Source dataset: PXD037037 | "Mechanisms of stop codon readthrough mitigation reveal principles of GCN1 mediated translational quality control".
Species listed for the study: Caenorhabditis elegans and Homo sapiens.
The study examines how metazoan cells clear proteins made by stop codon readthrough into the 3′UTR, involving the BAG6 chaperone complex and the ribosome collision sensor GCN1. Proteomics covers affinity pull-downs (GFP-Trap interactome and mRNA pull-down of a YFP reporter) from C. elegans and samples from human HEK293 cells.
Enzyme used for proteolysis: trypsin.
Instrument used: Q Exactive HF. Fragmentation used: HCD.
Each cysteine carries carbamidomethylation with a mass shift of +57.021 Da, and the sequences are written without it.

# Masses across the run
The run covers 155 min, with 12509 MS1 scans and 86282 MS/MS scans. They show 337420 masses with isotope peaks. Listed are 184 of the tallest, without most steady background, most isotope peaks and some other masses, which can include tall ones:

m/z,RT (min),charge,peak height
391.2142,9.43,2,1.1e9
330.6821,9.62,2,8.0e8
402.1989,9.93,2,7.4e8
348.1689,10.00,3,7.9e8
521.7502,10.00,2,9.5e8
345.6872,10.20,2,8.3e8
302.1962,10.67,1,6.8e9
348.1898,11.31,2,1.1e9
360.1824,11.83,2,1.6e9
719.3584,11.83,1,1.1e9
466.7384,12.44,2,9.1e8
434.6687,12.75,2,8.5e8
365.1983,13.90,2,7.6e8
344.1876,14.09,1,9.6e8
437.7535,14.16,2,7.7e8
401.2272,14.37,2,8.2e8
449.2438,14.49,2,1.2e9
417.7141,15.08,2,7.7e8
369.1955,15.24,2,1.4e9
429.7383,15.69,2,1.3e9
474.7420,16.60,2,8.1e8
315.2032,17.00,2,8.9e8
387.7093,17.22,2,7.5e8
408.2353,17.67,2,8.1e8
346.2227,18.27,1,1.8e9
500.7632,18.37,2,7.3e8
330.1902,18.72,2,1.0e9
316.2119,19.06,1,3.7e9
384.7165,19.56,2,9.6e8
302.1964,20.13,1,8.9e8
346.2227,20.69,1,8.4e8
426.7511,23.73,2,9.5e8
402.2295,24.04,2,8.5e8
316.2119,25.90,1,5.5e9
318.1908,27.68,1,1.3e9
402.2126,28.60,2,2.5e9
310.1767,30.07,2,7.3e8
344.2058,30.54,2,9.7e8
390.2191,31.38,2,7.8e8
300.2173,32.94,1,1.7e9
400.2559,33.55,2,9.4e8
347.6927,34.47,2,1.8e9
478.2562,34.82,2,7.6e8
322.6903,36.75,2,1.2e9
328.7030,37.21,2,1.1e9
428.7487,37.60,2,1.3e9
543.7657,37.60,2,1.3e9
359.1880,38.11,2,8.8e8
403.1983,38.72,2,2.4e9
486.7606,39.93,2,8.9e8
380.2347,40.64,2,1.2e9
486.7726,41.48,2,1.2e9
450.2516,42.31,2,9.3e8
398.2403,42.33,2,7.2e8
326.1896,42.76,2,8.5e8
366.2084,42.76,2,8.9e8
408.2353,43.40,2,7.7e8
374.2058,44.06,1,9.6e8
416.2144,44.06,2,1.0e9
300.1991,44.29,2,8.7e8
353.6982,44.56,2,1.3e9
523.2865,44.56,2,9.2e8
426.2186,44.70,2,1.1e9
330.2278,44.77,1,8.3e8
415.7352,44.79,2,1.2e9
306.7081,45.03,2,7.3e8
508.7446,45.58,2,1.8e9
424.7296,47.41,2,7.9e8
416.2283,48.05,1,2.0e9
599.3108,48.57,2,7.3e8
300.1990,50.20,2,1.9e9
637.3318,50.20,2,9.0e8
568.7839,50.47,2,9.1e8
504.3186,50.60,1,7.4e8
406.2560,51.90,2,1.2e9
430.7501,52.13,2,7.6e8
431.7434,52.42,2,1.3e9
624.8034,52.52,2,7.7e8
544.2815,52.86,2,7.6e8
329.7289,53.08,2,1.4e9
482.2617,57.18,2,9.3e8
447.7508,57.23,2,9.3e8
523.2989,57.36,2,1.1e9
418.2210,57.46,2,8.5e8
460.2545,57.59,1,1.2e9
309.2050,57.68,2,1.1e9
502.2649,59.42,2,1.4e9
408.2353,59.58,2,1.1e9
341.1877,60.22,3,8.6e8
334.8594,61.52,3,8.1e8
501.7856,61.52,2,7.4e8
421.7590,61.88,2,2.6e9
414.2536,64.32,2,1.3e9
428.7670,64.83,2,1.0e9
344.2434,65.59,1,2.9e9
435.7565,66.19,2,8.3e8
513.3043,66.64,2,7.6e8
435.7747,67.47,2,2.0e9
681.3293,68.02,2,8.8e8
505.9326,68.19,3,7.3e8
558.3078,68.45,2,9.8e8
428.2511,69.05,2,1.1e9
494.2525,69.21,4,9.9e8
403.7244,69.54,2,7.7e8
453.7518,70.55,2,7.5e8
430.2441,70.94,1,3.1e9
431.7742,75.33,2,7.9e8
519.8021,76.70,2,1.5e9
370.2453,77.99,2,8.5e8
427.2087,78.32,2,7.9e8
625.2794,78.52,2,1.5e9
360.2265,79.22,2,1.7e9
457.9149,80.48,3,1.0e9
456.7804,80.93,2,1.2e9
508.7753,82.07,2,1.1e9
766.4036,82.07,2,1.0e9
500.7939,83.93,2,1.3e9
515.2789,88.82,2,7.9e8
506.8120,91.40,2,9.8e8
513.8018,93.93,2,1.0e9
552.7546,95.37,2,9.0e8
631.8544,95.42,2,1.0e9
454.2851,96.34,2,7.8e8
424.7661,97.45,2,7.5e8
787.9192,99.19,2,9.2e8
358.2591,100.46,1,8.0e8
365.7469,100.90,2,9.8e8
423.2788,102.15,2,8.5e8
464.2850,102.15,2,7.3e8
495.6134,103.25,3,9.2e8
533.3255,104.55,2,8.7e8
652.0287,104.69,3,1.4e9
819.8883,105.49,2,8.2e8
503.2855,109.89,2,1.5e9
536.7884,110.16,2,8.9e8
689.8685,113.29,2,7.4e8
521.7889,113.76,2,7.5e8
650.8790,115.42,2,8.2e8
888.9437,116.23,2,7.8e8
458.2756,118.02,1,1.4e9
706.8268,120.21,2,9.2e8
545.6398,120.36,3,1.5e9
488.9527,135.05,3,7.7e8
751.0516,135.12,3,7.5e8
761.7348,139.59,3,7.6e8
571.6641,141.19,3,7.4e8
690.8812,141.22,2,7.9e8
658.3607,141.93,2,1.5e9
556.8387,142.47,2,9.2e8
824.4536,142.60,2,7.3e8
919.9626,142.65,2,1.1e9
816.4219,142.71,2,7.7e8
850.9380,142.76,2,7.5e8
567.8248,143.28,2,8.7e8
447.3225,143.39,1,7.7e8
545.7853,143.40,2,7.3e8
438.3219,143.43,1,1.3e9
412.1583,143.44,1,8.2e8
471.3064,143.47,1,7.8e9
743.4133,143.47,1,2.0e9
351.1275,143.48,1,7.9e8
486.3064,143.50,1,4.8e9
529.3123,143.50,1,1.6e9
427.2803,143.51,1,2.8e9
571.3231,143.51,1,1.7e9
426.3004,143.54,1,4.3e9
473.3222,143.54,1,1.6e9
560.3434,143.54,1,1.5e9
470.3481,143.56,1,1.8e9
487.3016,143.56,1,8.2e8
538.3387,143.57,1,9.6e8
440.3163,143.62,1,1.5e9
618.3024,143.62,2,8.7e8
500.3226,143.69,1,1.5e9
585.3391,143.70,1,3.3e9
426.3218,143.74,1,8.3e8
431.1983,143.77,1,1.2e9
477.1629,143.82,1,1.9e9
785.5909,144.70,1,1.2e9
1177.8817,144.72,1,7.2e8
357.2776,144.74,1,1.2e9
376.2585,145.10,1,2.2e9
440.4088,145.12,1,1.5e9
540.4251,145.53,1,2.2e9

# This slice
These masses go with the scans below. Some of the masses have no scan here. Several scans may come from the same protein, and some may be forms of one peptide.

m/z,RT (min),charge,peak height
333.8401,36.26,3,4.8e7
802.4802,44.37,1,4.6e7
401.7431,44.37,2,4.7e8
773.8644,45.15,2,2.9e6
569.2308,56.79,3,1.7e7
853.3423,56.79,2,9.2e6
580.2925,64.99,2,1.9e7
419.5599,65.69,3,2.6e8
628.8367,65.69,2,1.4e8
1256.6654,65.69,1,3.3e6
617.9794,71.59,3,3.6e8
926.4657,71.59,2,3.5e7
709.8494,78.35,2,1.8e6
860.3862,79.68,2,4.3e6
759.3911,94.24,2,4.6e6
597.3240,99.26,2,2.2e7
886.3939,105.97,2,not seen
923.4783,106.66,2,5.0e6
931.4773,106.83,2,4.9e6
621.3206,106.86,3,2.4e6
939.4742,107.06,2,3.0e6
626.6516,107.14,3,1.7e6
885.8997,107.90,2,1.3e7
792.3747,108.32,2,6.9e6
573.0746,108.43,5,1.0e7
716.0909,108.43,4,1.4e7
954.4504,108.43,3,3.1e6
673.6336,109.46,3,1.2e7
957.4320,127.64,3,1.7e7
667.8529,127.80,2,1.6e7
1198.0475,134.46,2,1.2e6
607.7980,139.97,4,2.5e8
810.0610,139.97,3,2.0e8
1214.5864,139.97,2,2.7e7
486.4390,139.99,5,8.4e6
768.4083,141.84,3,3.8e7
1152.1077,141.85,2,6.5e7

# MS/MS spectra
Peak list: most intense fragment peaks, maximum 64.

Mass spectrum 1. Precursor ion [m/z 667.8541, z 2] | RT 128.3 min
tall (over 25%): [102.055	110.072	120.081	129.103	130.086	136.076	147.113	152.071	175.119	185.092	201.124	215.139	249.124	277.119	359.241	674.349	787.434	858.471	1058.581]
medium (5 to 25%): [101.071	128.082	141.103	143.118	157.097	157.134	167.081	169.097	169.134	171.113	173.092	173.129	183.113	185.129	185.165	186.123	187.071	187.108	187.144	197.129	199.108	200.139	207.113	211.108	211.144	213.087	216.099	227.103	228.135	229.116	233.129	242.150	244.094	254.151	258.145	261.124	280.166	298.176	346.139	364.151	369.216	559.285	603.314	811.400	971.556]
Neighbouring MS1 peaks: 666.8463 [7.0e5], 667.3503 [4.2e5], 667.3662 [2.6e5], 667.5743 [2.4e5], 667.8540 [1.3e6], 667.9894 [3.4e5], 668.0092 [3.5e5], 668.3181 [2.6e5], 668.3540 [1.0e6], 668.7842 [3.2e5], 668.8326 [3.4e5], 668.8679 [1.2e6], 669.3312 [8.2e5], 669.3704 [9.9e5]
Top candidate: YP[+15.9949]SLAIAEDIAR, 75%
What each peak is: immonium E at 102.055, immonium Y at 136.076, y1 at 175.119, a2 at 249.124, b2 at 277.119, b3-H2O at 346.139, y3 at 359.241, b3 at 364.151, y5 at 603.314, y6 at 674.349, y7 at 787.434, y8 at 858.471, y9 at 971.556, y10 at 1058.581

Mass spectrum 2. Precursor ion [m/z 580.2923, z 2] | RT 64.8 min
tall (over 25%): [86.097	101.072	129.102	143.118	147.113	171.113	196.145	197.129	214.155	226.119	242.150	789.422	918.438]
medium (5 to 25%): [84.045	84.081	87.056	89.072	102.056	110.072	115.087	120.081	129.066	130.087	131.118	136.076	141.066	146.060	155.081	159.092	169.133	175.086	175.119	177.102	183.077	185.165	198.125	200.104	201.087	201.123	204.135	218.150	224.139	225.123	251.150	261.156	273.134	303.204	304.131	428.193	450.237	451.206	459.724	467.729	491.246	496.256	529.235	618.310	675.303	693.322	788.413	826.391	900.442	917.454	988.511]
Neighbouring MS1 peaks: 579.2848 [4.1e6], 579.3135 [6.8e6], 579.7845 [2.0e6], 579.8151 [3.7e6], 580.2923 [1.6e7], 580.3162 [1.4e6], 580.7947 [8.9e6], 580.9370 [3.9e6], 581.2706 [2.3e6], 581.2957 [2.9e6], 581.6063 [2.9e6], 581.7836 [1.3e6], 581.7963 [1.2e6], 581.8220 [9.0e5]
Top candidate: QLPQW[+15.9949]TENK, 75%
What each peak is: immonium E-H2O at 84.045, immonium K-NH3 at 84.081, immonium L/I at 86.097, immonium N at 87.056, a1 at 101.072, immonium E at 102.056, y1-H2O at 129.102, y1-NH3 at 130.087, y1 at 147.113, immonium W at 159.092, a2 at 214.155, b2-H2O at 224.139, b2-NH3 at 225.123, b2 at 242.150, y2 at 261.156, PQW[+15.9949] internal at 428.193, b4-NH3 at 450.237, y7-NH3 2+ at 451.206, y7 2+ at 459.724, y4 at 491.246, y5-H2O at 675.303, y5 at 693.322, y7 at 918.438

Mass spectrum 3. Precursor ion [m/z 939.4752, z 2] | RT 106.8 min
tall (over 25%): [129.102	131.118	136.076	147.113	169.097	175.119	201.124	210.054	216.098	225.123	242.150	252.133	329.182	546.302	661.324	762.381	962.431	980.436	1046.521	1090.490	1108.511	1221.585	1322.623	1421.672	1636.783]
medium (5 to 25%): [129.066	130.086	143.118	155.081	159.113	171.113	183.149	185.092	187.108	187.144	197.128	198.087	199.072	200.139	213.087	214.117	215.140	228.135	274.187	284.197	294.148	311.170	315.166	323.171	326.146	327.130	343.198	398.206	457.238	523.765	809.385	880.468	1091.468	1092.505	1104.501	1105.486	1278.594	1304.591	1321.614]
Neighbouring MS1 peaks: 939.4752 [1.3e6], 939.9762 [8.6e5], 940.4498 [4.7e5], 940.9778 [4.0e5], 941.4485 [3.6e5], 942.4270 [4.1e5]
Top candidate: LQSQVTLQW[+31.9898]TDGNTVR, 90%
What each peak is: y1 at 175.119, TL-CO internal at 187.144, TL-H2O internal at 197.128, QS-H2O internal at 198.087, QV-CO internal at 200.139, VT internal at 201.124, TL internal at 215.140, QS internal at 216.098, b2-NH3 at 225.123, QV internal at 228.135, b2 at 242.150, y2 at 274.187, b3-H2O at 311.170, SQV internal at 315.166, b3 at 329.182, TLQ internal at 343.198, b4 at 457.238, y5 at 546.302, y6 at 661.324, y7 at 762.381, y8-H2O at 962.431, y8 at 980.436, y9-H2O at 1090.490, y9-NH3 at 1091.468, y9 at 1108.511, y10 at 1221.585, y11 at 1322.623, y14 at 1636.783

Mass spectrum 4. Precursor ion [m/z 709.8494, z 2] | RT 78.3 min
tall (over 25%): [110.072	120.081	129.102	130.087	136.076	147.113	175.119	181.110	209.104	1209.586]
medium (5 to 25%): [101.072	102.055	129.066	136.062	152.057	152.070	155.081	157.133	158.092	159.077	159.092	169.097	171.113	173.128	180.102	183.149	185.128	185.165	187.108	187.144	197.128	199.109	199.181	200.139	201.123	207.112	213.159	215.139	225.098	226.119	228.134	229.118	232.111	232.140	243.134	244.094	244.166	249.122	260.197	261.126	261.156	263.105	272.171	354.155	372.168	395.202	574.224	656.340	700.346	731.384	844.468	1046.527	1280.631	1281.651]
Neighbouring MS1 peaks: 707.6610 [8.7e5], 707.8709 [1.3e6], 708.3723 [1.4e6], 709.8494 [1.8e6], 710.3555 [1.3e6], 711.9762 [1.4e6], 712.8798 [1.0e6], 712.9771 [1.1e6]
Top candidate: HAYSDIPFSAGPR with an M+1 precursor, 99%
What each peak is: AG-CO internal at 101.072, immonium H at 110.072, immonium F at 120.081, AG internal at 129.066, immonium Y at 136.076, GP internal at 155.081, y1-NH3 at 158.092, SA internal at 159.077, y1 at 175.119, a2 at 181.110, DI-CO internal at 201.123, b2 at 209.104, AGP internal at 226.119, DI internal at 229.118, y2 at 272.171, b3-H2O at 354.155, b3 at 372.168, b5 at 574.224, precursor-H2O 2+ at 700.346, y7 at 731.384, y8 at 844.468, y10 at 1046.527, y11 at 1209.586, y12 at 1280.631

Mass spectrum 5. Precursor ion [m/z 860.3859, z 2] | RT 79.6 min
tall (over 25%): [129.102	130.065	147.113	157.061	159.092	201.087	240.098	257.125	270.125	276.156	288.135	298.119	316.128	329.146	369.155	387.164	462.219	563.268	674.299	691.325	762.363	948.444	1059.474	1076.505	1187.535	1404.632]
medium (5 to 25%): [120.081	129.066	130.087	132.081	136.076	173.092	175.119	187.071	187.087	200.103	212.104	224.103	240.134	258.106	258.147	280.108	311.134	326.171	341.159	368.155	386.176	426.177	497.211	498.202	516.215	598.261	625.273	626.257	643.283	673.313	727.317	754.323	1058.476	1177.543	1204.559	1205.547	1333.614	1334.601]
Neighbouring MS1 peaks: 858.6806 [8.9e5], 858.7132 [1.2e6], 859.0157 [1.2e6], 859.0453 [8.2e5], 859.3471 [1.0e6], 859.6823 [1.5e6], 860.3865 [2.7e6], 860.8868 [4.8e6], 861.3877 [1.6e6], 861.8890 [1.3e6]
Top candidate: EWAEQQWAQTGEEK, 99%
What each peak is: y1-H2O at 129.102, y1-NH3 at 130.087, y1 at 147.113, immonium W at 159.092, AE-CO internal at 173.092, GE internal at 187.071, AQ internal at 200.103, AE internal at 201.087, QQ internal at 257.125, y2-H2O at 258.147, y2 at 276.156, a2 at 288.135, b2-H2O at 298.119, AEQ-H2O internal at 311.134, b2 at 316.128, AEQ internal at 329.146, b3-H2O at 369.155, b3 at 387.164, y4 at 462.219, b4-H2O at 498.202, b4 at 516.215, y5 at 563.268, b5-H2O at 626.257, y6-H2O at 673.313, y6-NH3 at 674.299, y6 at 691.325, b6-H2O at 754.323, y7 at 762.363, y8 at 948.444, y9-NH3 at 1059.474, y9 at 1076.505, y10-NH3 at 1187.535, y10 at 1204.559, y11 at 1333.614, y12 at 1404.632

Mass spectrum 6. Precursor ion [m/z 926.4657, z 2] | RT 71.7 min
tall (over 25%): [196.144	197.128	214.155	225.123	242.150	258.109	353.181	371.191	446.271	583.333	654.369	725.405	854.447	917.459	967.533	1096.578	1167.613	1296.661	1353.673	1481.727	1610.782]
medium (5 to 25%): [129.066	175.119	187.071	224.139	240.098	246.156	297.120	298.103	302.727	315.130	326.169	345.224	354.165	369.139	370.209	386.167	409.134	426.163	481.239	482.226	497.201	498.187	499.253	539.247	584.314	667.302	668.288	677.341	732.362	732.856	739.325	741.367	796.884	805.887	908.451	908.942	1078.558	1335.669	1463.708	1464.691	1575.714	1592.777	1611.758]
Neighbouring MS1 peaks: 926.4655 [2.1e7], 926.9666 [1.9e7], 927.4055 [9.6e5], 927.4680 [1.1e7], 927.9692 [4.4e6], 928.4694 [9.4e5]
Top candidate: QIEQGEAELEAAHTVAR, 99%
What each peak is: y1 at 175.119, GE internal at 187.071, a2 at 214.155, b2-H2O at 224.139, b2-NH3 at 225.123, EQ-H2O internal at 240.098, b2 at 242.150, y2 at 246.156, EQ internal at 258.109, EQG-H2O internal at 297.120, EQG internal at 315.130, y3 at 345.224, b3-H2O at 353.181, b3-NH3 at 354.165, b3 at 371.191, QGEA internal at 386.167, y4 at 446.271, b4-H2O at 481.239, b4-NH3 at 482.226, b4 at 499.253, b5-NH3 at 539.247, y5 at 583.333, y11 2+ at 584.314, y6 at 654.369, b6-H2O at 667.302, b6-NH3 at 668.288, y13 2+ at 677.341, y7 at 725.405, y14-H2O 2+ at 732.362, y14-NH3 2+ at 732.856, b7-NH3 at 739.325, y14 2+ at 741.367, y15-H2O 2+ at 796.884, y15 2+ at 805.887, y8 at 854.447, precursor-H2O 2+ at 917.459, y9 at 967.533, y10-H2O at 1078.558, y10 at 1096.578, y11 at 1167.613, y12 at 1296.661, y13-H2O at 1335.669, y13 at 1353.673, y14-H2O at 1463.708, y14-NH3 at 1464.691, y14 at 1481.727, y15-H2O at 1592.777, y15 at 1610.782

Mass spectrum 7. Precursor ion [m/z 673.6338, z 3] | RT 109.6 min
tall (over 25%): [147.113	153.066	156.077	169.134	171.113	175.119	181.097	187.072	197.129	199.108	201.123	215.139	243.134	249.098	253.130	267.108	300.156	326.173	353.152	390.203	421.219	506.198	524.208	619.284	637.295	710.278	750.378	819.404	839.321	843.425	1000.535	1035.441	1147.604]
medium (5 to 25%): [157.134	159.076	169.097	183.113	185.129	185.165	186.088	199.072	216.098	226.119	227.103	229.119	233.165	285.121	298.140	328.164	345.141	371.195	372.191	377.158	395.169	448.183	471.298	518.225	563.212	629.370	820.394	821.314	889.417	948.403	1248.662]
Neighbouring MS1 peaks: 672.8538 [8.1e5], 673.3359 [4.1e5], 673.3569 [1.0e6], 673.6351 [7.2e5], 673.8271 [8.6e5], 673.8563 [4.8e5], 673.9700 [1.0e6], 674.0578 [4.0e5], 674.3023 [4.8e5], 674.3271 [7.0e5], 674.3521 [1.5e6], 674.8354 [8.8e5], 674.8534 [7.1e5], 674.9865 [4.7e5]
Top candidate: EHQELLSM[+15.9949]PVEFDYEH, 99%
What each peak is: y1 at 156.077, b2-H2O at 249.098, b2 at 267.108, y2 at 285.121, PVE internal at 326.173, QEL internal at 371.195, b3-H2O at 377.158, b3 at 395.169, y3 at 448.183, b4-H2O at 506.198, y8 2+ at 518.225, b4 at 524.208, y4 at 563.212, b5-H2O at 619.284, b5 at 637.295, y5 at 710.278, b6 at 750.378, b7-H2O at 819.404, y6-H2O at 821.314, y6 at 839.321, y8 at 1035.441

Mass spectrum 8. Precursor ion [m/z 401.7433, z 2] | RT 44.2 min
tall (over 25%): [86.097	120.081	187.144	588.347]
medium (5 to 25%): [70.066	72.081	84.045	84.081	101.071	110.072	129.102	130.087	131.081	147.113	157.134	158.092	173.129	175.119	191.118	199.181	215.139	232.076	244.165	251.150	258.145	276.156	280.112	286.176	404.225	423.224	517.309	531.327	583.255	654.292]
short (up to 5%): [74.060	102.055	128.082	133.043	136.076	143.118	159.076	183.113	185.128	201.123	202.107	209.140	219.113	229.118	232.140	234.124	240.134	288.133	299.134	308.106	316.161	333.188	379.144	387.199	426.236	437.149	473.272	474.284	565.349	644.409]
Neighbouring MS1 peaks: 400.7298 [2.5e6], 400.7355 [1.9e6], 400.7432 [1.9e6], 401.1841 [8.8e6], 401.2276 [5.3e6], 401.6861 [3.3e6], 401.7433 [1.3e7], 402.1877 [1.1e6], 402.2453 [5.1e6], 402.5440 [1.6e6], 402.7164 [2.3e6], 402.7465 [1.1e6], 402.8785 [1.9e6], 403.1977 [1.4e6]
Top candidate: TLALAGTR, 99%
What each peak is: a1 at 74.060, immonium L/I at 86.097, y1-NH3 at 158.092, y1 at 175.119, a2 at 187.144, b2 at 215.139, b3 at 286.176, y3-NH3 at 316.161, y3 at 333.188, y4-NH3 at 387.199, y4 at 404.225, y5 at 517.309, y6 at 588.347

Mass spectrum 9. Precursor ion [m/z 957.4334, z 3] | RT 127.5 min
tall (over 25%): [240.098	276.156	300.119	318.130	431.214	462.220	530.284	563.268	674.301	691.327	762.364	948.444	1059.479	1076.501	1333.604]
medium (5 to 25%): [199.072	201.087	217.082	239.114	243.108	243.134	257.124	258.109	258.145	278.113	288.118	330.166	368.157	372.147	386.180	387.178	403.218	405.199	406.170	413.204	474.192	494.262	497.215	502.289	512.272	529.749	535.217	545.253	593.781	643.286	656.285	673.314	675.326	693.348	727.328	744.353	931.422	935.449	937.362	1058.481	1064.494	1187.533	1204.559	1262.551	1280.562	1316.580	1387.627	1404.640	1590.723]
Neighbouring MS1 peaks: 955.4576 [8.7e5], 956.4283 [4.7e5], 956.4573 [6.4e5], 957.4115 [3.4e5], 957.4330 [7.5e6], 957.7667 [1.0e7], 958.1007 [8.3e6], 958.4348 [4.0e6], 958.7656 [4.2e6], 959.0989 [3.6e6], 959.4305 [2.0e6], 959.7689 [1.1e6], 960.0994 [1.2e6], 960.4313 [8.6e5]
Compared with scan 5, this peptide measures about 1150.52 Da heavier. Shared peaks include that scan's y5, y6, y7, y8, y9, y10, y11 and y12.
Top candidate: TSELVYNQESEWAEQQWAQTGEEK, 99%
What each peak is: SE-H2O internal at 199.072, AE internal at 201.087, SE internal at 217.082, QE-H2O internal at 240.098, NQ internal at 243.108, EL internal at 243.134, QQ internal at 257.124, QE internal at 258.109, y2-H2O at 258.145, y2 at 276.156, YN internal at 278.113, TGE internal at 288.118, b3-H2O at 300.119, b3 at 318.130, SEL internal at 330.166, QWA internal at 386.180, a4 at 403.218, y3 at 405.199, YNQ internal at 406.170, b4-H2O at 413.204, b4 at 431.214, y4 at 462.220, a5 at 502.289, b5-H2O at 512.272, y9-H2O 2+ at 529.749, b5 at 530.284, YNQE internal at 535.217, y5-H2O at 545.253, y5 at 563.268, y10-H2O 2+ at 593.781, y6-H2O at 673.314, y6-NH3 at 674.301, y6 at 691.327, b6 at 693.348, y7-H2O at 744.353, y7 at 762.364, y8-NH3 at 931.422, b8 at 935.449, y8 at 948.444, y9-NH3 at 1059.479, b9 at 1064.494, y9 at 1076.501, y10-NH3 at 1187.533, y10 at 1204.559, b11-H2O at 1262.551, b11 at 1280.562, y11-NH3 at 1316.580, y11 at 1333.604, y12-NH3 at 1387.627, y12 at 1404.640, y13 at 1590.723

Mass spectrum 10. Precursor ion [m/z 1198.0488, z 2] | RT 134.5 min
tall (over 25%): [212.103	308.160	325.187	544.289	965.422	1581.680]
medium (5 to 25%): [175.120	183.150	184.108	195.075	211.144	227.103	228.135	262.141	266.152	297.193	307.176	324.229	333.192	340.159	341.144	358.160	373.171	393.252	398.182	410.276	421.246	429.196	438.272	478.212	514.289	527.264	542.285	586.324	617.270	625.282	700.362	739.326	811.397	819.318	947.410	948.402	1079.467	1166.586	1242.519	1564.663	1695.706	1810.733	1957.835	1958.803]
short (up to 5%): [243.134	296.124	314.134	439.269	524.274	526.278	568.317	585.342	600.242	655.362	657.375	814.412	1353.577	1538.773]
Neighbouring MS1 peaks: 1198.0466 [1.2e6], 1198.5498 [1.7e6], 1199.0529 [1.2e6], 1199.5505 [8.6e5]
Top candidate: NPLIFDNPNQYNPENFSEDK, 99%
What each peak is: PL-CO internal at 183.150, a2 at 184.108, b2-NH3 at 195.075, PL internal at 211.144, b2 at 212.103, PE internal at 227.103, y2 at 262.141, a3 at 297.193, b3-H2O at 307.176, b3-NH3 at 308.160, PLI internal at 324.229, b3 at 325.187, PNQ internal at 340.159, NPE internal at 341.144, y3-H2O at 373.171, a4 at 410.276, b4-NH3 at 421.246, b4 at 438.272, y4 at 478.212, b5-NH3 at 568.317, b5 at 585.342, PLIFD internal at 586.324, PNQYN internal at 617.270, y5 at 625.282, b6 at 700.362, y6 at 739.326, b7 at 814.412, y8-H2O at 947.410, y8-NH3 at 948.402, y8 at 965.422, y9 at 1079.467, y10 at 1242.519, y11-NH3 at 1353.577, y13-NH3 at 1564.663, y13 at 1581.680, y14 at 1695.706, y15 at 1810.733, y16 at 1957.835

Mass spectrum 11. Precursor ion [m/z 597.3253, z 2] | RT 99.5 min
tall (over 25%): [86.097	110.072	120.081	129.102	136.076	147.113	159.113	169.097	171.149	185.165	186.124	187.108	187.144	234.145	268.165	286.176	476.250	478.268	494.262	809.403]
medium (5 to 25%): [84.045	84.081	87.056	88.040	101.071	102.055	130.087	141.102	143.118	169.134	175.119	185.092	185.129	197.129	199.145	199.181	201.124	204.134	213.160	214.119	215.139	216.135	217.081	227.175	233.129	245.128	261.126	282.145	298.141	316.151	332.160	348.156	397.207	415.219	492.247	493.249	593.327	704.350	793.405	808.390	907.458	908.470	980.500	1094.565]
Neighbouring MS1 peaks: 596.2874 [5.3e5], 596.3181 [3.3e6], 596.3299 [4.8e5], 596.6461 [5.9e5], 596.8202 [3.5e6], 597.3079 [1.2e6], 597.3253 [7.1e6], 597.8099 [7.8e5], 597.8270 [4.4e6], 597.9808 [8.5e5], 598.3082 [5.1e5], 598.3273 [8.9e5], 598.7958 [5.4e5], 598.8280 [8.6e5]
Top candidate: VSVVSEVP[+15.9949]FSK, 65%
What each peak is: immonium E-H2O at 84.045, immonium K-NH3 at 84.081, immonium E at 102.055, immonium F at 120.081, y1-H2O at 129.102, y1-NH3 at 130.087, y1 at 147.113, a2 at 159.113, b2-H2O at 169.097, VV-CO internal at 171.149, b2 at 187.108, VV internal at 199.145, y2-H2O at 216.135, SE internal at 217.081, P[+15.9949]F-CO internal at 233.129, y2 at 234.145, P[+15.9949]F internal at 261.126, b3-H2O at 268.165, b3 at 286.176, VSE-H2O internal at 298.141, VSE internal at 316.151, P[+15.9949]FS internal at 348.156, VVSE internal at 415.219, y4-H2O at 476.250, y4 at 494.262, y5 at 593.327, y7 at 809.403, y8 at 908.470, y10 at 1094.565

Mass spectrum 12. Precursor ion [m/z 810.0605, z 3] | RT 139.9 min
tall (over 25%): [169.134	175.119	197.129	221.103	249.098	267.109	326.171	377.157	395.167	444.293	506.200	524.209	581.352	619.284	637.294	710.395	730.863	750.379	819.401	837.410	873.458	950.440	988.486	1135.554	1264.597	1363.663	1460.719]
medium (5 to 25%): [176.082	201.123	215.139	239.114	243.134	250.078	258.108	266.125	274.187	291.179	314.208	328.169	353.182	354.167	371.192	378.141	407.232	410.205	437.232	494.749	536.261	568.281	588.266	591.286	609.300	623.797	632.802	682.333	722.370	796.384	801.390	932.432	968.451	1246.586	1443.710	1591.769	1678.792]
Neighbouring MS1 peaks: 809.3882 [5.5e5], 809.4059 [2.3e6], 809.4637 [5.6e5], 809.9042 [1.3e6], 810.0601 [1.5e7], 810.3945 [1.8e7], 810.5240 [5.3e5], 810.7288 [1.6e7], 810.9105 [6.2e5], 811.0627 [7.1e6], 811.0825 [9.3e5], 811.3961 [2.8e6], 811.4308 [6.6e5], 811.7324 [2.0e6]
Relative to scan 7, this peptide measures about 409.28 Da heavier. Recurring here: that scan's b2, b3, b4, b5 and b6.
Top candidate: EHQELLSMPVEFDYEHGLVR, 99%
What each peak is: PV-CO internal at 169.134, y1 at 175.119, PV internal at 197.129, LS internal at 201.123, EL-CO internal at 215.139, a2 at 239.114, EL internal at 243.134, b2-H2O at 249.098, QE internal at 258.108, HQ internal at 266.125, b2 at 267.109, y2 at 274.187, y5 2+ at 291.179, LLS internal at 314.208, PVE internal at 326.171, MPV internal at 328.169, QEL-H2O internal at 353.182, QEL internal at 371.192, b3-H2O at 377.157, b3-NH3 at 378.141, b3 at 395.167, b7-H2O 2+ at 410.205, y7 2+ at 437.232, y4 at 444.293, y8 2+ at 494.749, b4-H2O at 506.200, b4 at 524.209, y9 2+ at 568.281, y5 at 581.352, PVEFD internal at 588.266, a5 at 609.300, b5-H2O at 619.284, y10-H2O 2+ at 623.797, y10 2+ at 632.802, b5 at 637.294, y11 2+ at 682.333, y6 at 710.395, y12 2+ at 730.863, b6 at 750.379, y13 2+ at 796.384, b7-H2O at 819.401, b7 at 837.410, y7 at 873.458, b8-H2O at 950.440, b8 at 968.451, y8 at 988.486, y9 at 1135.554, y10-H2O at 1246.586, y10 at 1264.597, y11 at 1363.663, y12 at 1460.719, y13 at 1591.769, y14 at 1678.792

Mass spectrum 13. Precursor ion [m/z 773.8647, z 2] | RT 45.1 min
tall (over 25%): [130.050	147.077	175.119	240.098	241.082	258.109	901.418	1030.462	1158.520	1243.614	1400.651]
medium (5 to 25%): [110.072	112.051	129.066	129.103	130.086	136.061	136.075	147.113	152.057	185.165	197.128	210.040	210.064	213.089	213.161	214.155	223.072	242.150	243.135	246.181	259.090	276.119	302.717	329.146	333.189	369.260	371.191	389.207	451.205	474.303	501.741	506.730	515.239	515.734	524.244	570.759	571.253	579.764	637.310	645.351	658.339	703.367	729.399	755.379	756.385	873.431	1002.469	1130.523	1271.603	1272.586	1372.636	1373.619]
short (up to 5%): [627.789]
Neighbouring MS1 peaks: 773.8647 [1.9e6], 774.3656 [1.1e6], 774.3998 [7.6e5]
Top candidate: VLRECNEEQLEQ, 99%
What each peak is: y1-H2O at 129.066, y1-NH3 at 130.050, y1 at 147.077, a2 at 185.165, b2 at 213.161, QL-CO internal at 214.155, QL internal at 242.150, LE internal at 243.135, y2-H2O at 258.109, y2-NH3 at 259.090, y2 at 276.119, b3 at 369.260, y3-H2O at 371.191, y3 at 389.207, b8-H2O 2+ at 506.730, b8 2+ at 515.734, b9-H2O 2+ at 570.759, b9-NH3 2+ at 571.253, b9 2+ at 579.764, b10-NH3 2+ at 627.789, b5 at 658.339, b7 at 901.418, a8 at 1002.469, b8 at 1030.462, a9 at 1130.523, b9 at 1158.520, a10 at 1243.614, b10 at 1271.603, b11 at 1400.651

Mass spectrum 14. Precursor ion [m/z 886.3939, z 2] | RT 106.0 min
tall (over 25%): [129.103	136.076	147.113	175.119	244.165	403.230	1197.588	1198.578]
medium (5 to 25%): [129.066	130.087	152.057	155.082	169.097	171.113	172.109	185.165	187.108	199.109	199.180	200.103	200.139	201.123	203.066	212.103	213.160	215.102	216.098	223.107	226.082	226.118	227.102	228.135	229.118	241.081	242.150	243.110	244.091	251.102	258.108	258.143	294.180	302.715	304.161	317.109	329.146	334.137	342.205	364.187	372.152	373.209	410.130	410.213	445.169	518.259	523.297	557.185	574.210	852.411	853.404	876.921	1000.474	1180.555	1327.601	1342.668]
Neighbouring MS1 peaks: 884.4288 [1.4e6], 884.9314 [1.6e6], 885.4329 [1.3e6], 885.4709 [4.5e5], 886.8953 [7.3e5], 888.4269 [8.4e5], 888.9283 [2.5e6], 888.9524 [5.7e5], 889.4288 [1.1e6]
Top candidate: SDNQEPTFSFTN[+0.9840]VER, 99%
What each peak is: y1 at 175.119, b2 at 203.066, y2 at 304.161, b3 at 317.109, NQE internal at 372.152, y3 at 403.230, b4 at 445.169, y4 at 518.259, b5-NH3 at 557.185, b5 at 574.210, y7 at 853.404, y8 at 1000.474, y10-H2O at 1180.555, y10 at 1198.578, y11 at 1327.601

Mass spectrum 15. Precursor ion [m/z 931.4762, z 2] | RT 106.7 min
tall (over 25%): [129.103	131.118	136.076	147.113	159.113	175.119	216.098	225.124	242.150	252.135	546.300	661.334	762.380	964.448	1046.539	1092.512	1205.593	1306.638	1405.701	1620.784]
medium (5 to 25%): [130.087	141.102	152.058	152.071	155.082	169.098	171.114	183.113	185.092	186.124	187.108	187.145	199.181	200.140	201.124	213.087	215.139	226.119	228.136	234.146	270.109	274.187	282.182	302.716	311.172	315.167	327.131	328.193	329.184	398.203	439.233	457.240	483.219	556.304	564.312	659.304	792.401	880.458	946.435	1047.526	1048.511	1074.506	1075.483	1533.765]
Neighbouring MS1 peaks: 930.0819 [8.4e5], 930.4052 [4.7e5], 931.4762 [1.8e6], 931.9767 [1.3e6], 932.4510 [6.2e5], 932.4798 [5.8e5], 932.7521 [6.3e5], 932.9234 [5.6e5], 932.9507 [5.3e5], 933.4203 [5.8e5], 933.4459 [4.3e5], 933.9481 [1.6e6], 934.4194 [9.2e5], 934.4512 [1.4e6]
Against scan 3, the neutral mass is about 16.00 Da lighter. The peaks in common include that scan's b2, b3, b4, y1, y2, y5, y6 and y7. Moved by the same mass: scan 3's y8 to 964.448, y9 to 1092.512, y10 to 1205.593, y11 to 1306.638, y14 to 1620.784.
Top candidate: LQSQVTLQW[+15.9949]TDGNTVR, 90%
What each peak is: y1 at 175.119, VT-H2O internal at 183.113, TL-CO internal at 187.145, QV-CO internal at 200.140, VT internal at 201.124, TL internal at 215.139, QS internal at 216.098, b2-NH3 at 225.124, QV internal at 228.136, b2 at 242.150, y2 at 274.187, b3-H2O at 311.172, SQV internal at 315.167, b3 at 329.184, b4-H2O at 439.233, b4 at 457.240, y5 at 546.300, b5 at 556.304, y6 at 661.334, y7 at 762.380, y8-H2O at 946.435, y8 at 964.448, y9-H2O at 1074.506, y9-NH3 at 1075.483, y9 at 1092.512, y10 at 1205.593, y11 at 1306.638, y12 at 1405.701, y13 at 1533.765, y14 at 1620.784

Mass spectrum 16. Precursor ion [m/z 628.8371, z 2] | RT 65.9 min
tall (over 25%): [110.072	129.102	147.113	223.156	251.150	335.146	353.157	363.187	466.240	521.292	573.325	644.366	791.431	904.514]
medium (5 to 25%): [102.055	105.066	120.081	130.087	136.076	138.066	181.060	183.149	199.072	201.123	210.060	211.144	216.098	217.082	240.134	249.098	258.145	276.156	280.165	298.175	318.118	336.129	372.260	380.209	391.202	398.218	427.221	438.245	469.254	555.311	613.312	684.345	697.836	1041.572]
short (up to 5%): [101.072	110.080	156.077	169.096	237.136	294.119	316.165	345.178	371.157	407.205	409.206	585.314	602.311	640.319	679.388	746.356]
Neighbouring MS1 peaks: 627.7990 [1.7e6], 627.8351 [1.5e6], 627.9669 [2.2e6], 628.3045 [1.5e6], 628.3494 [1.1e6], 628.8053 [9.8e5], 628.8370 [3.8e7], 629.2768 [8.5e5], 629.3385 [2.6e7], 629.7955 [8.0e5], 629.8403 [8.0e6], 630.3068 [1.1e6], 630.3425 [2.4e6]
Top candidate: SQHLFAPISEK, 99%
What each peak is: immonium Q at 101.072, immonium E at 102.055, immonium H at 110.072, immonium F at 120.081, y1-H2O at 129.102, y1-NH3 at 130.087, y1 at 147.113, AP internal at 169.096, PI-CO internal at 183.149, b2-NH3 at 199.072, IS internal at 201.123, PI internal at 211.144, b2 at 216.098, SE internal at 217.082, HL-CO internal at 223.156, HL internal at 251.150, y2-H2O at 258.145, y2 at 276.156, PIS-H2O internal at 280.165, PIS internal at 298.175, FAP internal at 316.165, b3-H2O at 335.146, b3-NH3 at 336.129, y3-H2O at 345.178, b3 at 353.157, y3 at 363.187, b7 2+ at 391.202, HLF internal at 398.218, PISE internal at 427.221, a4 at 438.245, b4 at 466.240, HLFA internal at 469.254, y9 2+ at 521.292, y5-H2O at 555.311, y5 at 573.325, y10 2+ at 585.314, b5 at 613.312, y6 at 644.366, b6 at 684.345, y7 at 791.431, y8 at 904.514, y9 at 1041.572

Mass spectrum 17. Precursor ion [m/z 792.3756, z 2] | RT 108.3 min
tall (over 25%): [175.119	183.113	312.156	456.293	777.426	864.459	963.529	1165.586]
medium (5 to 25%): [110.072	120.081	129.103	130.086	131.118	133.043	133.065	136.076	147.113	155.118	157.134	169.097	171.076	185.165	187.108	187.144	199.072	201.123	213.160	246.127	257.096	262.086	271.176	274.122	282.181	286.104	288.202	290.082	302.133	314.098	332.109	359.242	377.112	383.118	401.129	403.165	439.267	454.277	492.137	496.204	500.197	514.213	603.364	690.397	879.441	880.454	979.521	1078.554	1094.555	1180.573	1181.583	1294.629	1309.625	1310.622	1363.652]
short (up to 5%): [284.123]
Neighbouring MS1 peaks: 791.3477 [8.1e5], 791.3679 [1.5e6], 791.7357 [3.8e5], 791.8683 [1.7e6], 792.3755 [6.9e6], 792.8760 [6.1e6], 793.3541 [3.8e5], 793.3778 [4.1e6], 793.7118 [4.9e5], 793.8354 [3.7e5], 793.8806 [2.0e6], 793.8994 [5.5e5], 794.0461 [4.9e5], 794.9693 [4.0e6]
Top candidate: unknown

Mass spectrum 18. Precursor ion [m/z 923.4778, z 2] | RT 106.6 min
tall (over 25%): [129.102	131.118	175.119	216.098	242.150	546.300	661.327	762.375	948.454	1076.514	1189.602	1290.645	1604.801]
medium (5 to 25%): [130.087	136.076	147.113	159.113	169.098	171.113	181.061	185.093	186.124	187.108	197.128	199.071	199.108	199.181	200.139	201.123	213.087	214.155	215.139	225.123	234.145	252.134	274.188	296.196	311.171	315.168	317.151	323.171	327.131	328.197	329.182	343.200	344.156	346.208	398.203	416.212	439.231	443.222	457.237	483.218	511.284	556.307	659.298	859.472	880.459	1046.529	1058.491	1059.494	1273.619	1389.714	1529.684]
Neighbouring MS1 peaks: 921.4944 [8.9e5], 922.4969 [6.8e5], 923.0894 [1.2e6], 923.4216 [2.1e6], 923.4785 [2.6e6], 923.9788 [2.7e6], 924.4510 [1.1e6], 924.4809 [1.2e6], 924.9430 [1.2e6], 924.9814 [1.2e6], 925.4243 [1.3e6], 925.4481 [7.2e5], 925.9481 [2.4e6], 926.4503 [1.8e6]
Compared with scan 15, the neutral mass is about 16.00 Da lighter. Shared peaks include scan 15's b3, b4, b5, y1, y2, y5, y6 and y7. Moved by the same mass: scan 15's y8 to 948.454, y9 to 1076.514, y10 to 1189.602, y11 to 1290.645, y12 to 1389.714.
Top candidate: LQSQVTLQWTDGNTVR, 99%
What each peak is: y1 at 175.119, TL-H2O internal at 197.128, VT internal at 201.123, a2 at 214.155, TL internal at 215.139, QS internal at 216.098, b2-NH3 at 225.123, b2 at 242.150, y2 at 274.188, b3-H2O at 311.171, SQV internal at 315.168, b3 at 329.182, TLQ internal at 343.200, QSQ internal at 344.156, SQVT internal at 416.212, b4-H2O at 439.231, QSQV internal at 443.222, b4 at 457.237, y5 at 546.300, b5 at 556.307, y6 at 661.327, y7 at 762.375, y8 at 948.454, y9-NH3 at 1059.494, y9 at 1076.514, y10 at 1189.602, y11-NH3 at 1273.619, y11 at 1290.645, y12 at 1389.714, y14 at 1604.801

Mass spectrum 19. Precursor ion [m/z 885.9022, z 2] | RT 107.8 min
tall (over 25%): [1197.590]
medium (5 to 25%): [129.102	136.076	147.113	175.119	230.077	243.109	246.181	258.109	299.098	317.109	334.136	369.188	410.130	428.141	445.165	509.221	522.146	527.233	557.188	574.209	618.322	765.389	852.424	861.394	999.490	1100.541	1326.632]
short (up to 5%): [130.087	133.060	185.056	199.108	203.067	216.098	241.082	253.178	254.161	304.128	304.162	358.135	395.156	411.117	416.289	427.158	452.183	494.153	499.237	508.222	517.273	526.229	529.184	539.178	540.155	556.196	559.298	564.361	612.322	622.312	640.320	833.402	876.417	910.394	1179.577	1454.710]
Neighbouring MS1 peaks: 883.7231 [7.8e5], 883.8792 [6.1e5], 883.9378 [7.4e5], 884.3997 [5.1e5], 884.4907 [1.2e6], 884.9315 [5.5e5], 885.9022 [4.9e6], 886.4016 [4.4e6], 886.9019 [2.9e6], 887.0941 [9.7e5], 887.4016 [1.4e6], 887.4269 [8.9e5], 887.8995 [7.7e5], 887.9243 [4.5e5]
Against scan 14, this peptide measures about 0.98 Da lighter. Shared peaks include scan 14's b2, b3, b4, b5, y1 and y2. Shifted by that mass: scan 14's y4 to 517.273, y7 to 852.424, y8 to 999.490, y10 to 1197.590, y11 to 1326.632.
Top candidate: SDNQEPTFSFTNVER, 99%
What each peak is: y1 at 175.119, b2-H2O at 185.056, PT internal at 199.108, b2 at 203.067, TN internal at 216.098, DN internal at 230.077, NQ internal at 243.109, QE internal at 258.109, b3-H2O at 299.098, y2 at 304.162, b3 at 317.109, DNQ internal at 358.135, b4-H2O at 427.158, b4-NH3 at 428.141, b4 at 445.165, y4 at 517.273, b5-H2O at 556.196, b5-NH3 at 557.188, b5 at 574.209, y5 at 618.322, y6 at 765.389, y7 at 852.424, y8 at 999.490, y9 at 1100.541, y10-H2O at 1179.577, y10 at 1197.590, y11 at 1326.632

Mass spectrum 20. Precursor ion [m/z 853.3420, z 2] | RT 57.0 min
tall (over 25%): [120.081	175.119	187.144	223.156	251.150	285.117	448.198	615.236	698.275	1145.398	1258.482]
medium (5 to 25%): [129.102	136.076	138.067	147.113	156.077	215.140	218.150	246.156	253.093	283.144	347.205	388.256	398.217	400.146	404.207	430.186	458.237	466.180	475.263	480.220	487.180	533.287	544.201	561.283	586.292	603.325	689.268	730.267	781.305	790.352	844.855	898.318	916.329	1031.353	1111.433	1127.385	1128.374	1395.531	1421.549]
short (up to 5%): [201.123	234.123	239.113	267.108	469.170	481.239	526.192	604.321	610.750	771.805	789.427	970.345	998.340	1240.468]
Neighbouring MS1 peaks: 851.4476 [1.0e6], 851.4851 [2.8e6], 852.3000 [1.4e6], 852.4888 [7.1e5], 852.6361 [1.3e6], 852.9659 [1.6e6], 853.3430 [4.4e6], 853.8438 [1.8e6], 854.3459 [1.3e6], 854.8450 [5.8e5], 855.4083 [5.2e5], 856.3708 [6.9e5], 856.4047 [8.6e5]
Top candidate: YFHINDGEDAGSDHE, 99%
What each peak is: immonium F at 120.081, immonium Y at 136.076, HI-CO internal at 223.156, HI internal at 251.150, DH internal at 253.093, y2-H2O at 267.108, a2 at 283.144, y2 at 285.117, FHI internal at 398.217, y3 at 400.146, b3-H2O at 430.186, b3 at 448.198, y4-H2O at 469.170, HIND internal at 480.220, y4 at 487.180, y5-H2O at 526.192, a4 at 533.287, y5 at 544.201, b4 at 561.283, y6 at 615.236, y13-H2O 2+ at 689.268, y13 2+ at 698.275, y7 at 730.267, y14 2+ at 771.805, b6 at 790.352, y9-H2O at 898.318, y9 at 916.329, y10 at 1031.353, y11-H2O at 1127.385, y11-NH3 at 1128.374, y11 at 1145.398, y12-H2O at 1240.468, y12 at 1258.482, y13 at 1395.531, b13 at 1421.549

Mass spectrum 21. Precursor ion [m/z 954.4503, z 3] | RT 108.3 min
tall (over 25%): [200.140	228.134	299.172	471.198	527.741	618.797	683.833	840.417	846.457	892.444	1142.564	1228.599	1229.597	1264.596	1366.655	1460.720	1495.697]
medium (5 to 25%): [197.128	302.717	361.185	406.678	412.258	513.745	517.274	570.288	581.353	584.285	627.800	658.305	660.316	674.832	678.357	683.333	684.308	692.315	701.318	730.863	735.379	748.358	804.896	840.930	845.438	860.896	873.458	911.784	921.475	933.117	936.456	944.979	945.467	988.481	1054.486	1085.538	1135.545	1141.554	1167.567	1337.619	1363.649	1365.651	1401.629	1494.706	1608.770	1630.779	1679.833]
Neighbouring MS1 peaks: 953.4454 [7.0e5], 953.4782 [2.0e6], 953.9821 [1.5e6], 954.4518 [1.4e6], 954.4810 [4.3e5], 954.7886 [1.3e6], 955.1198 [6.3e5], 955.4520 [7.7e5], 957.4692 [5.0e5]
Relative to scan 12, the neutral mass is about 433.17 Da heavier. Recurring here: that scan's y5, y7, y8, y10, y12 and y12 2+. Shifted by that mass: that scan's b8 to 1401.629 (b11 here).
Top candidate: M[+15.9949]NREHQELLSM[+15.9949]PVEFDYEHGLVR, 99%
What each peak is: b6 2+ at 406.678, b7 2+ at 471.198, b8 2+ at 527.741, y5 at 581.353, b9 2+ at 584.285, b10-H2O 2+ at 618.797, b10 2+ at 627.800, b11-H2O 2+ at 692.315, b11 2+ at 701.318, y12 2+ at 730.863, y7 at 873.458, precursor-CH4SO 3+ at 933.117, y8 at 988.481, b9 at 1167.567, y10 at 1264.596, b11 at 1401.629, y12 at 1460.720, y14-CH4SO at 1630.779

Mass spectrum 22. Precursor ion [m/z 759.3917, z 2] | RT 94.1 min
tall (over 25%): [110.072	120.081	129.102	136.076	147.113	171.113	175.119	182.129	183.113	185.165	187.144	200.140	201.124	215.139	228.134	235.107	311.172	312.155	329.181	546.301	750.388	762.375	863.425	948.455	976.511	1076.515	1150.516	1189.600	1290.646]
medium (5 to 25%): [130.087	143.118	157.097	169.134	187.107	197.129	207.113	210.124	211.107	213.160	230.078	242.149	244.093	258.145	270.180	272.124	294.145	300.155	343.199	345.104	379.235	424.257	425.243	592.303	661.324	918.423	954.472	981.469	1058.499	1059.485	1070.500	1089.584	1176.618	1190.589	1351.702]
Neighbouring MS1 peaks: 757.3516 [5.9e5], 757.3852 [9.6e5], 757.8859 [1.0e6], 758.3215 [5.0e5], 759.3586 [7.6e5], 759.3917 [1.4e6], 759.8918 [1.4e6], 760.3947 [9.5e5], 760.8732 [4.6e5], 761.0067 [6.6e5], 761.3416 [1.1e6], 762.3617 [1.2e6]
Against scan 18, the neutral mass is about 328.17 Da lighter. The peaks in common include that scan's y1, y5, y6, y7, y8, y9, y10 and y11. Moved by the same mass: that scan's b5 to 228.134 (b2 here).
Top candidate: QVTLQWTDGNTVR, 99%
What each peak is: y1 at 175.119, VT-H2O internal at 183.113, TL-CO internal at 187.144, TL-H2O internal at 197.129, a2 at 200.140, VT internal at 201.124, b2-H2O at 210.124, b2-NH3 at 211.107, TL internal at 215.139, b2 at 228.134, LQ internal at 242.149, b3-H2O at 311.172, b3-NH3 at 312.155, b3 at 329.181, TLQ internal at 343.199, b4-H2O at 424.257, b4-NH3 at 425.243, y5 at 546.301, y6 at 661.324, precursor-H2O 2+ at 750.388, y7 at 762.375, y8 at 948.455, b8-H2O at 954.472, y9-H2O at 1058.499, y9-NH3 at 1059.485, y9 at 1076.515, y10 at 1189.600, y11 at 1290.646

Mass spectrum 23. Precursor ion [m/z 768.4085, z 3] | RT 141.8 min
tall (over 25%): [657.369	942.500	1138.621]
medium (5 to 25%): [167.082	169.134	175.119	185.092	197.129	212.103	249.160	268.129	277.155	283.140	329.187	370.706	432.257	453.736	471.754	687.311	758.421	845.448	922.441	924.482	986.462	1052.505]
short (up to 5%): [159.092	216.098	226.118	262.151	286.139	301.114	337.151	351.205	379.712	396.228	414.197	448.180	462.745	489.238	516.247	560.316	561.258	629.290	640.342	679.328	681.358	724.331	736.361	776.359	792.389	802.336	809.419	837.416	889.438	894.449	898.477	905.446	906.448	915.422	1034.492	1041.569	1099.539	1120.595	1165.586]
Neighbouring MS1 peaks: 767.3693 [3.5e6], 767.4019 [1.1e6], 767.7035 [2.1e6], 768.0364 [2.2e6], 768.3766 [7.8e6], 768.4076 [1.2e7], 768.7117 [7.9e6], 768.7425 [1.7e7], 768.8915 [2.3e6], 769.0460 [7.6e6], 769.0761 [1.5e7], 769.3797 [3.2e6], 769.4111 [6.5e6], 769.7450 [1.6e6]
Top candidate: YLFN[+0.9840]GQLSAGLPVPSTPQGISR, 90%
What each peak is: PS-H2O internal at 167.082, PV-CO internal at 169.134, y1 at 175.119, PS internal at 185.092, PV internal at 197.129, SAG internal at 216.098, PQ internal at 226.118, a2 at 249.160, y2 at 262.151, PST-H2O internal at 268.129, b2 at 277.155, PQG internal at 283.140, PST internal at 286.139, N[+0.9840]GQ internal at 301.114, y6 2+ at 329.187, y7-H2O 2+ at 370.706, y7 2+ at 379.712, a3 at 396.228, N[+0.9840]GQL internal at 414.197, y4 at 432.257, FN[+0.9840]GQ internal at 448.180, y9-H2O 2+ at 462.745, y9 2+ at 471.754, y5 at 560.316, y6-NH3 at 640.342, y6 at 657.369, b6 at 724.331, y7 at 758.421, a7 at 809.419, b7 at 837.416, y8 at 845.448, y9-H2O at 924.482, y9 at 942.500, b10-H2O at 1034.492, y10 at 1041.569, b10 at 1052.505, y11 at 1138.621, b11 at 1165.586

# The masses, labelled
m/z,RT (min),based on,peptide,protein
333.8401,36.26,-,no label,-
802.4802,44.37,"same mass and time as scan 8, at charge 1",TLALAGTR,vit-6
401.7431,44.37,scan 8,TLALAGTR,vit-6
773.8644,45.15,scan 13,VLRECNEEQLEQ,vit-6
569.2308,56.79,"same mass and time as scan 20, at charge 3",YFHINDGEDAGSDHE,rpl-22
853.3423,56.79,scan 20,YFHINDGEDAGSDHE,rpl-22
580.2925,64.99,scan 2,QLPQW[+15.9949]TENK (uncertain),"vit-6, if the peptide is right"
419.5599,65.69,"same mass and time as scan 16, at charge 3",SQHLFAPISEK,vit-6
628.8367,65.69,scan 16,SQHLFAPISEK,vit-6
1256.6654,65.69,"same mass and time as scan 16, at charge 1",SQHLFAPISEK,vit-6
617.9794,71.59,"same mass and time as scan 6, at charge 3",QIEQGEAELEAAHTVAR,vit-6
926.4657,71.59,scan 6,QIEQGEAELEAAHTVAR,vit-6
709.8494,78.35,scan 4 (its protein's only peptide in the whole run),HAYSDIPFSAGPR with an M+1 precursor,cyp-37b1 (rests on one peptide)
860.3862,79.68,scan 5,EWAEQQWAQTGEEK,vit-6
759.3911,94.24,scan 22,QVTLQWTDGNTVR,vit-6
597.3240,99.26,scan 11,VSVVSEVP[+15.9949]FSK (uncertain),"rpl-22, if the peptide is right"
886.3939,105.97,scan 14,SDNQEPTFSFTN[+0.9840]VER,vit-6
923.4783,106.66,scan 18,LQSQVTLQWTDGNTVR,vit-6
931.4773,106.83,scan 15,LQSQVTLQW[+15.9949]TDGNTVR,vit-6
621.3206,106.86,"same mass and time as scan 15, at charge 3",LQSQVTLQW[+15.9949]TDGNTVR,vit-6
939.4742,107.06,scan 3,LQSQVTLQW[+31.9898]TDGNTVR,vit-6
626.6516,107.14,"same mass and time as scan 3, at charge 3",LQSQVTLQW[+31.9898]TDGNTVR,vit-6
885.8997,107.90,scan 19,SDNQEPTFSFTNVER,vit-6
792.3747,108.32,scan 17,no label,-
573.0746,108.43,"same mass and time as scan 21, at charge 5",M[+15.9949]NREHQELLSM[+15.9949]PVEFDYEHGLVR,vit-6
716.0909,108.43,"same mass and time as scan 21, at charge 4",M[+15.9949]NREHQELLSM[+15.9949]PVEFDYEHGLVR,vit-6
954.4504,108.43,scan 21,M[+15.9949]NREHQELLSM[+15.9949]PVEFDYEHGLVR,vit-6
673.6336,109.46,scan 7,EHQELLSM[+15.9949]PVEFDYEH,vit-6
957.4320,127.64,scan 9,TSELVYNQESEWAEQQWAQTGEEK,vit-6
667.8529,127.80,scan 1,YP[+15.9949]SLAIAEDIAR (uncertain),"vit-6, if the peptide is right"
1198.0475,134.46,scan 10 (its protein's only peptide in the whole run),NPLIFDNPNQYNPENFSEDK,cyp-37b1 (rests on one peptide)
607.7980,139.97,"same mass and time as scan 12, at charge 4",EHQELLSMPVEFDYEHGLVR,vit-6
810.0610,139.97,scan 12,EHQELLSMPVEFDYEHGLVR,vit-6
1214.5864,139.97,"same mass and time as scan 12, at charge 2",EHQELLSMPVEFDYEHGLVR,vit-6
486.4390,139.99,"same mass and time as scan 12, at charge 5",EHQELLSMPVEFDYEHGLVR,vit-6
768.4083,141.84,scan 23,YLFN[+0.9840]GQLSAGLPVPSTPQGISR,vit-6
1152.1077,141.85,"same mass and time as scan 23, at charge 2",YLFN[+0.9840]GQLSAGLPVPSTPQGISR,vit-6

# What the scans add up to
- Scans 3, 5, 6, 7, 8, 9, 12, 13, 14, 15, 16, 18, 19, 21, 22 and 23: 13 peptides of Vitellogenin-6 (vit-6, P18948). These scans cover residues 42-79, 111-133, 172-186, 269-279, 311-334, 360-376, 380-391 and 415-422 of its 1651 residues. Scans 1 and 2 may belong here too.
- Scans 4 and 10: 2 peptides of Cytochrome P450 (cyp-37b1, O17851). These scans cover residues 414-433 and 438-450 of its 509 residues.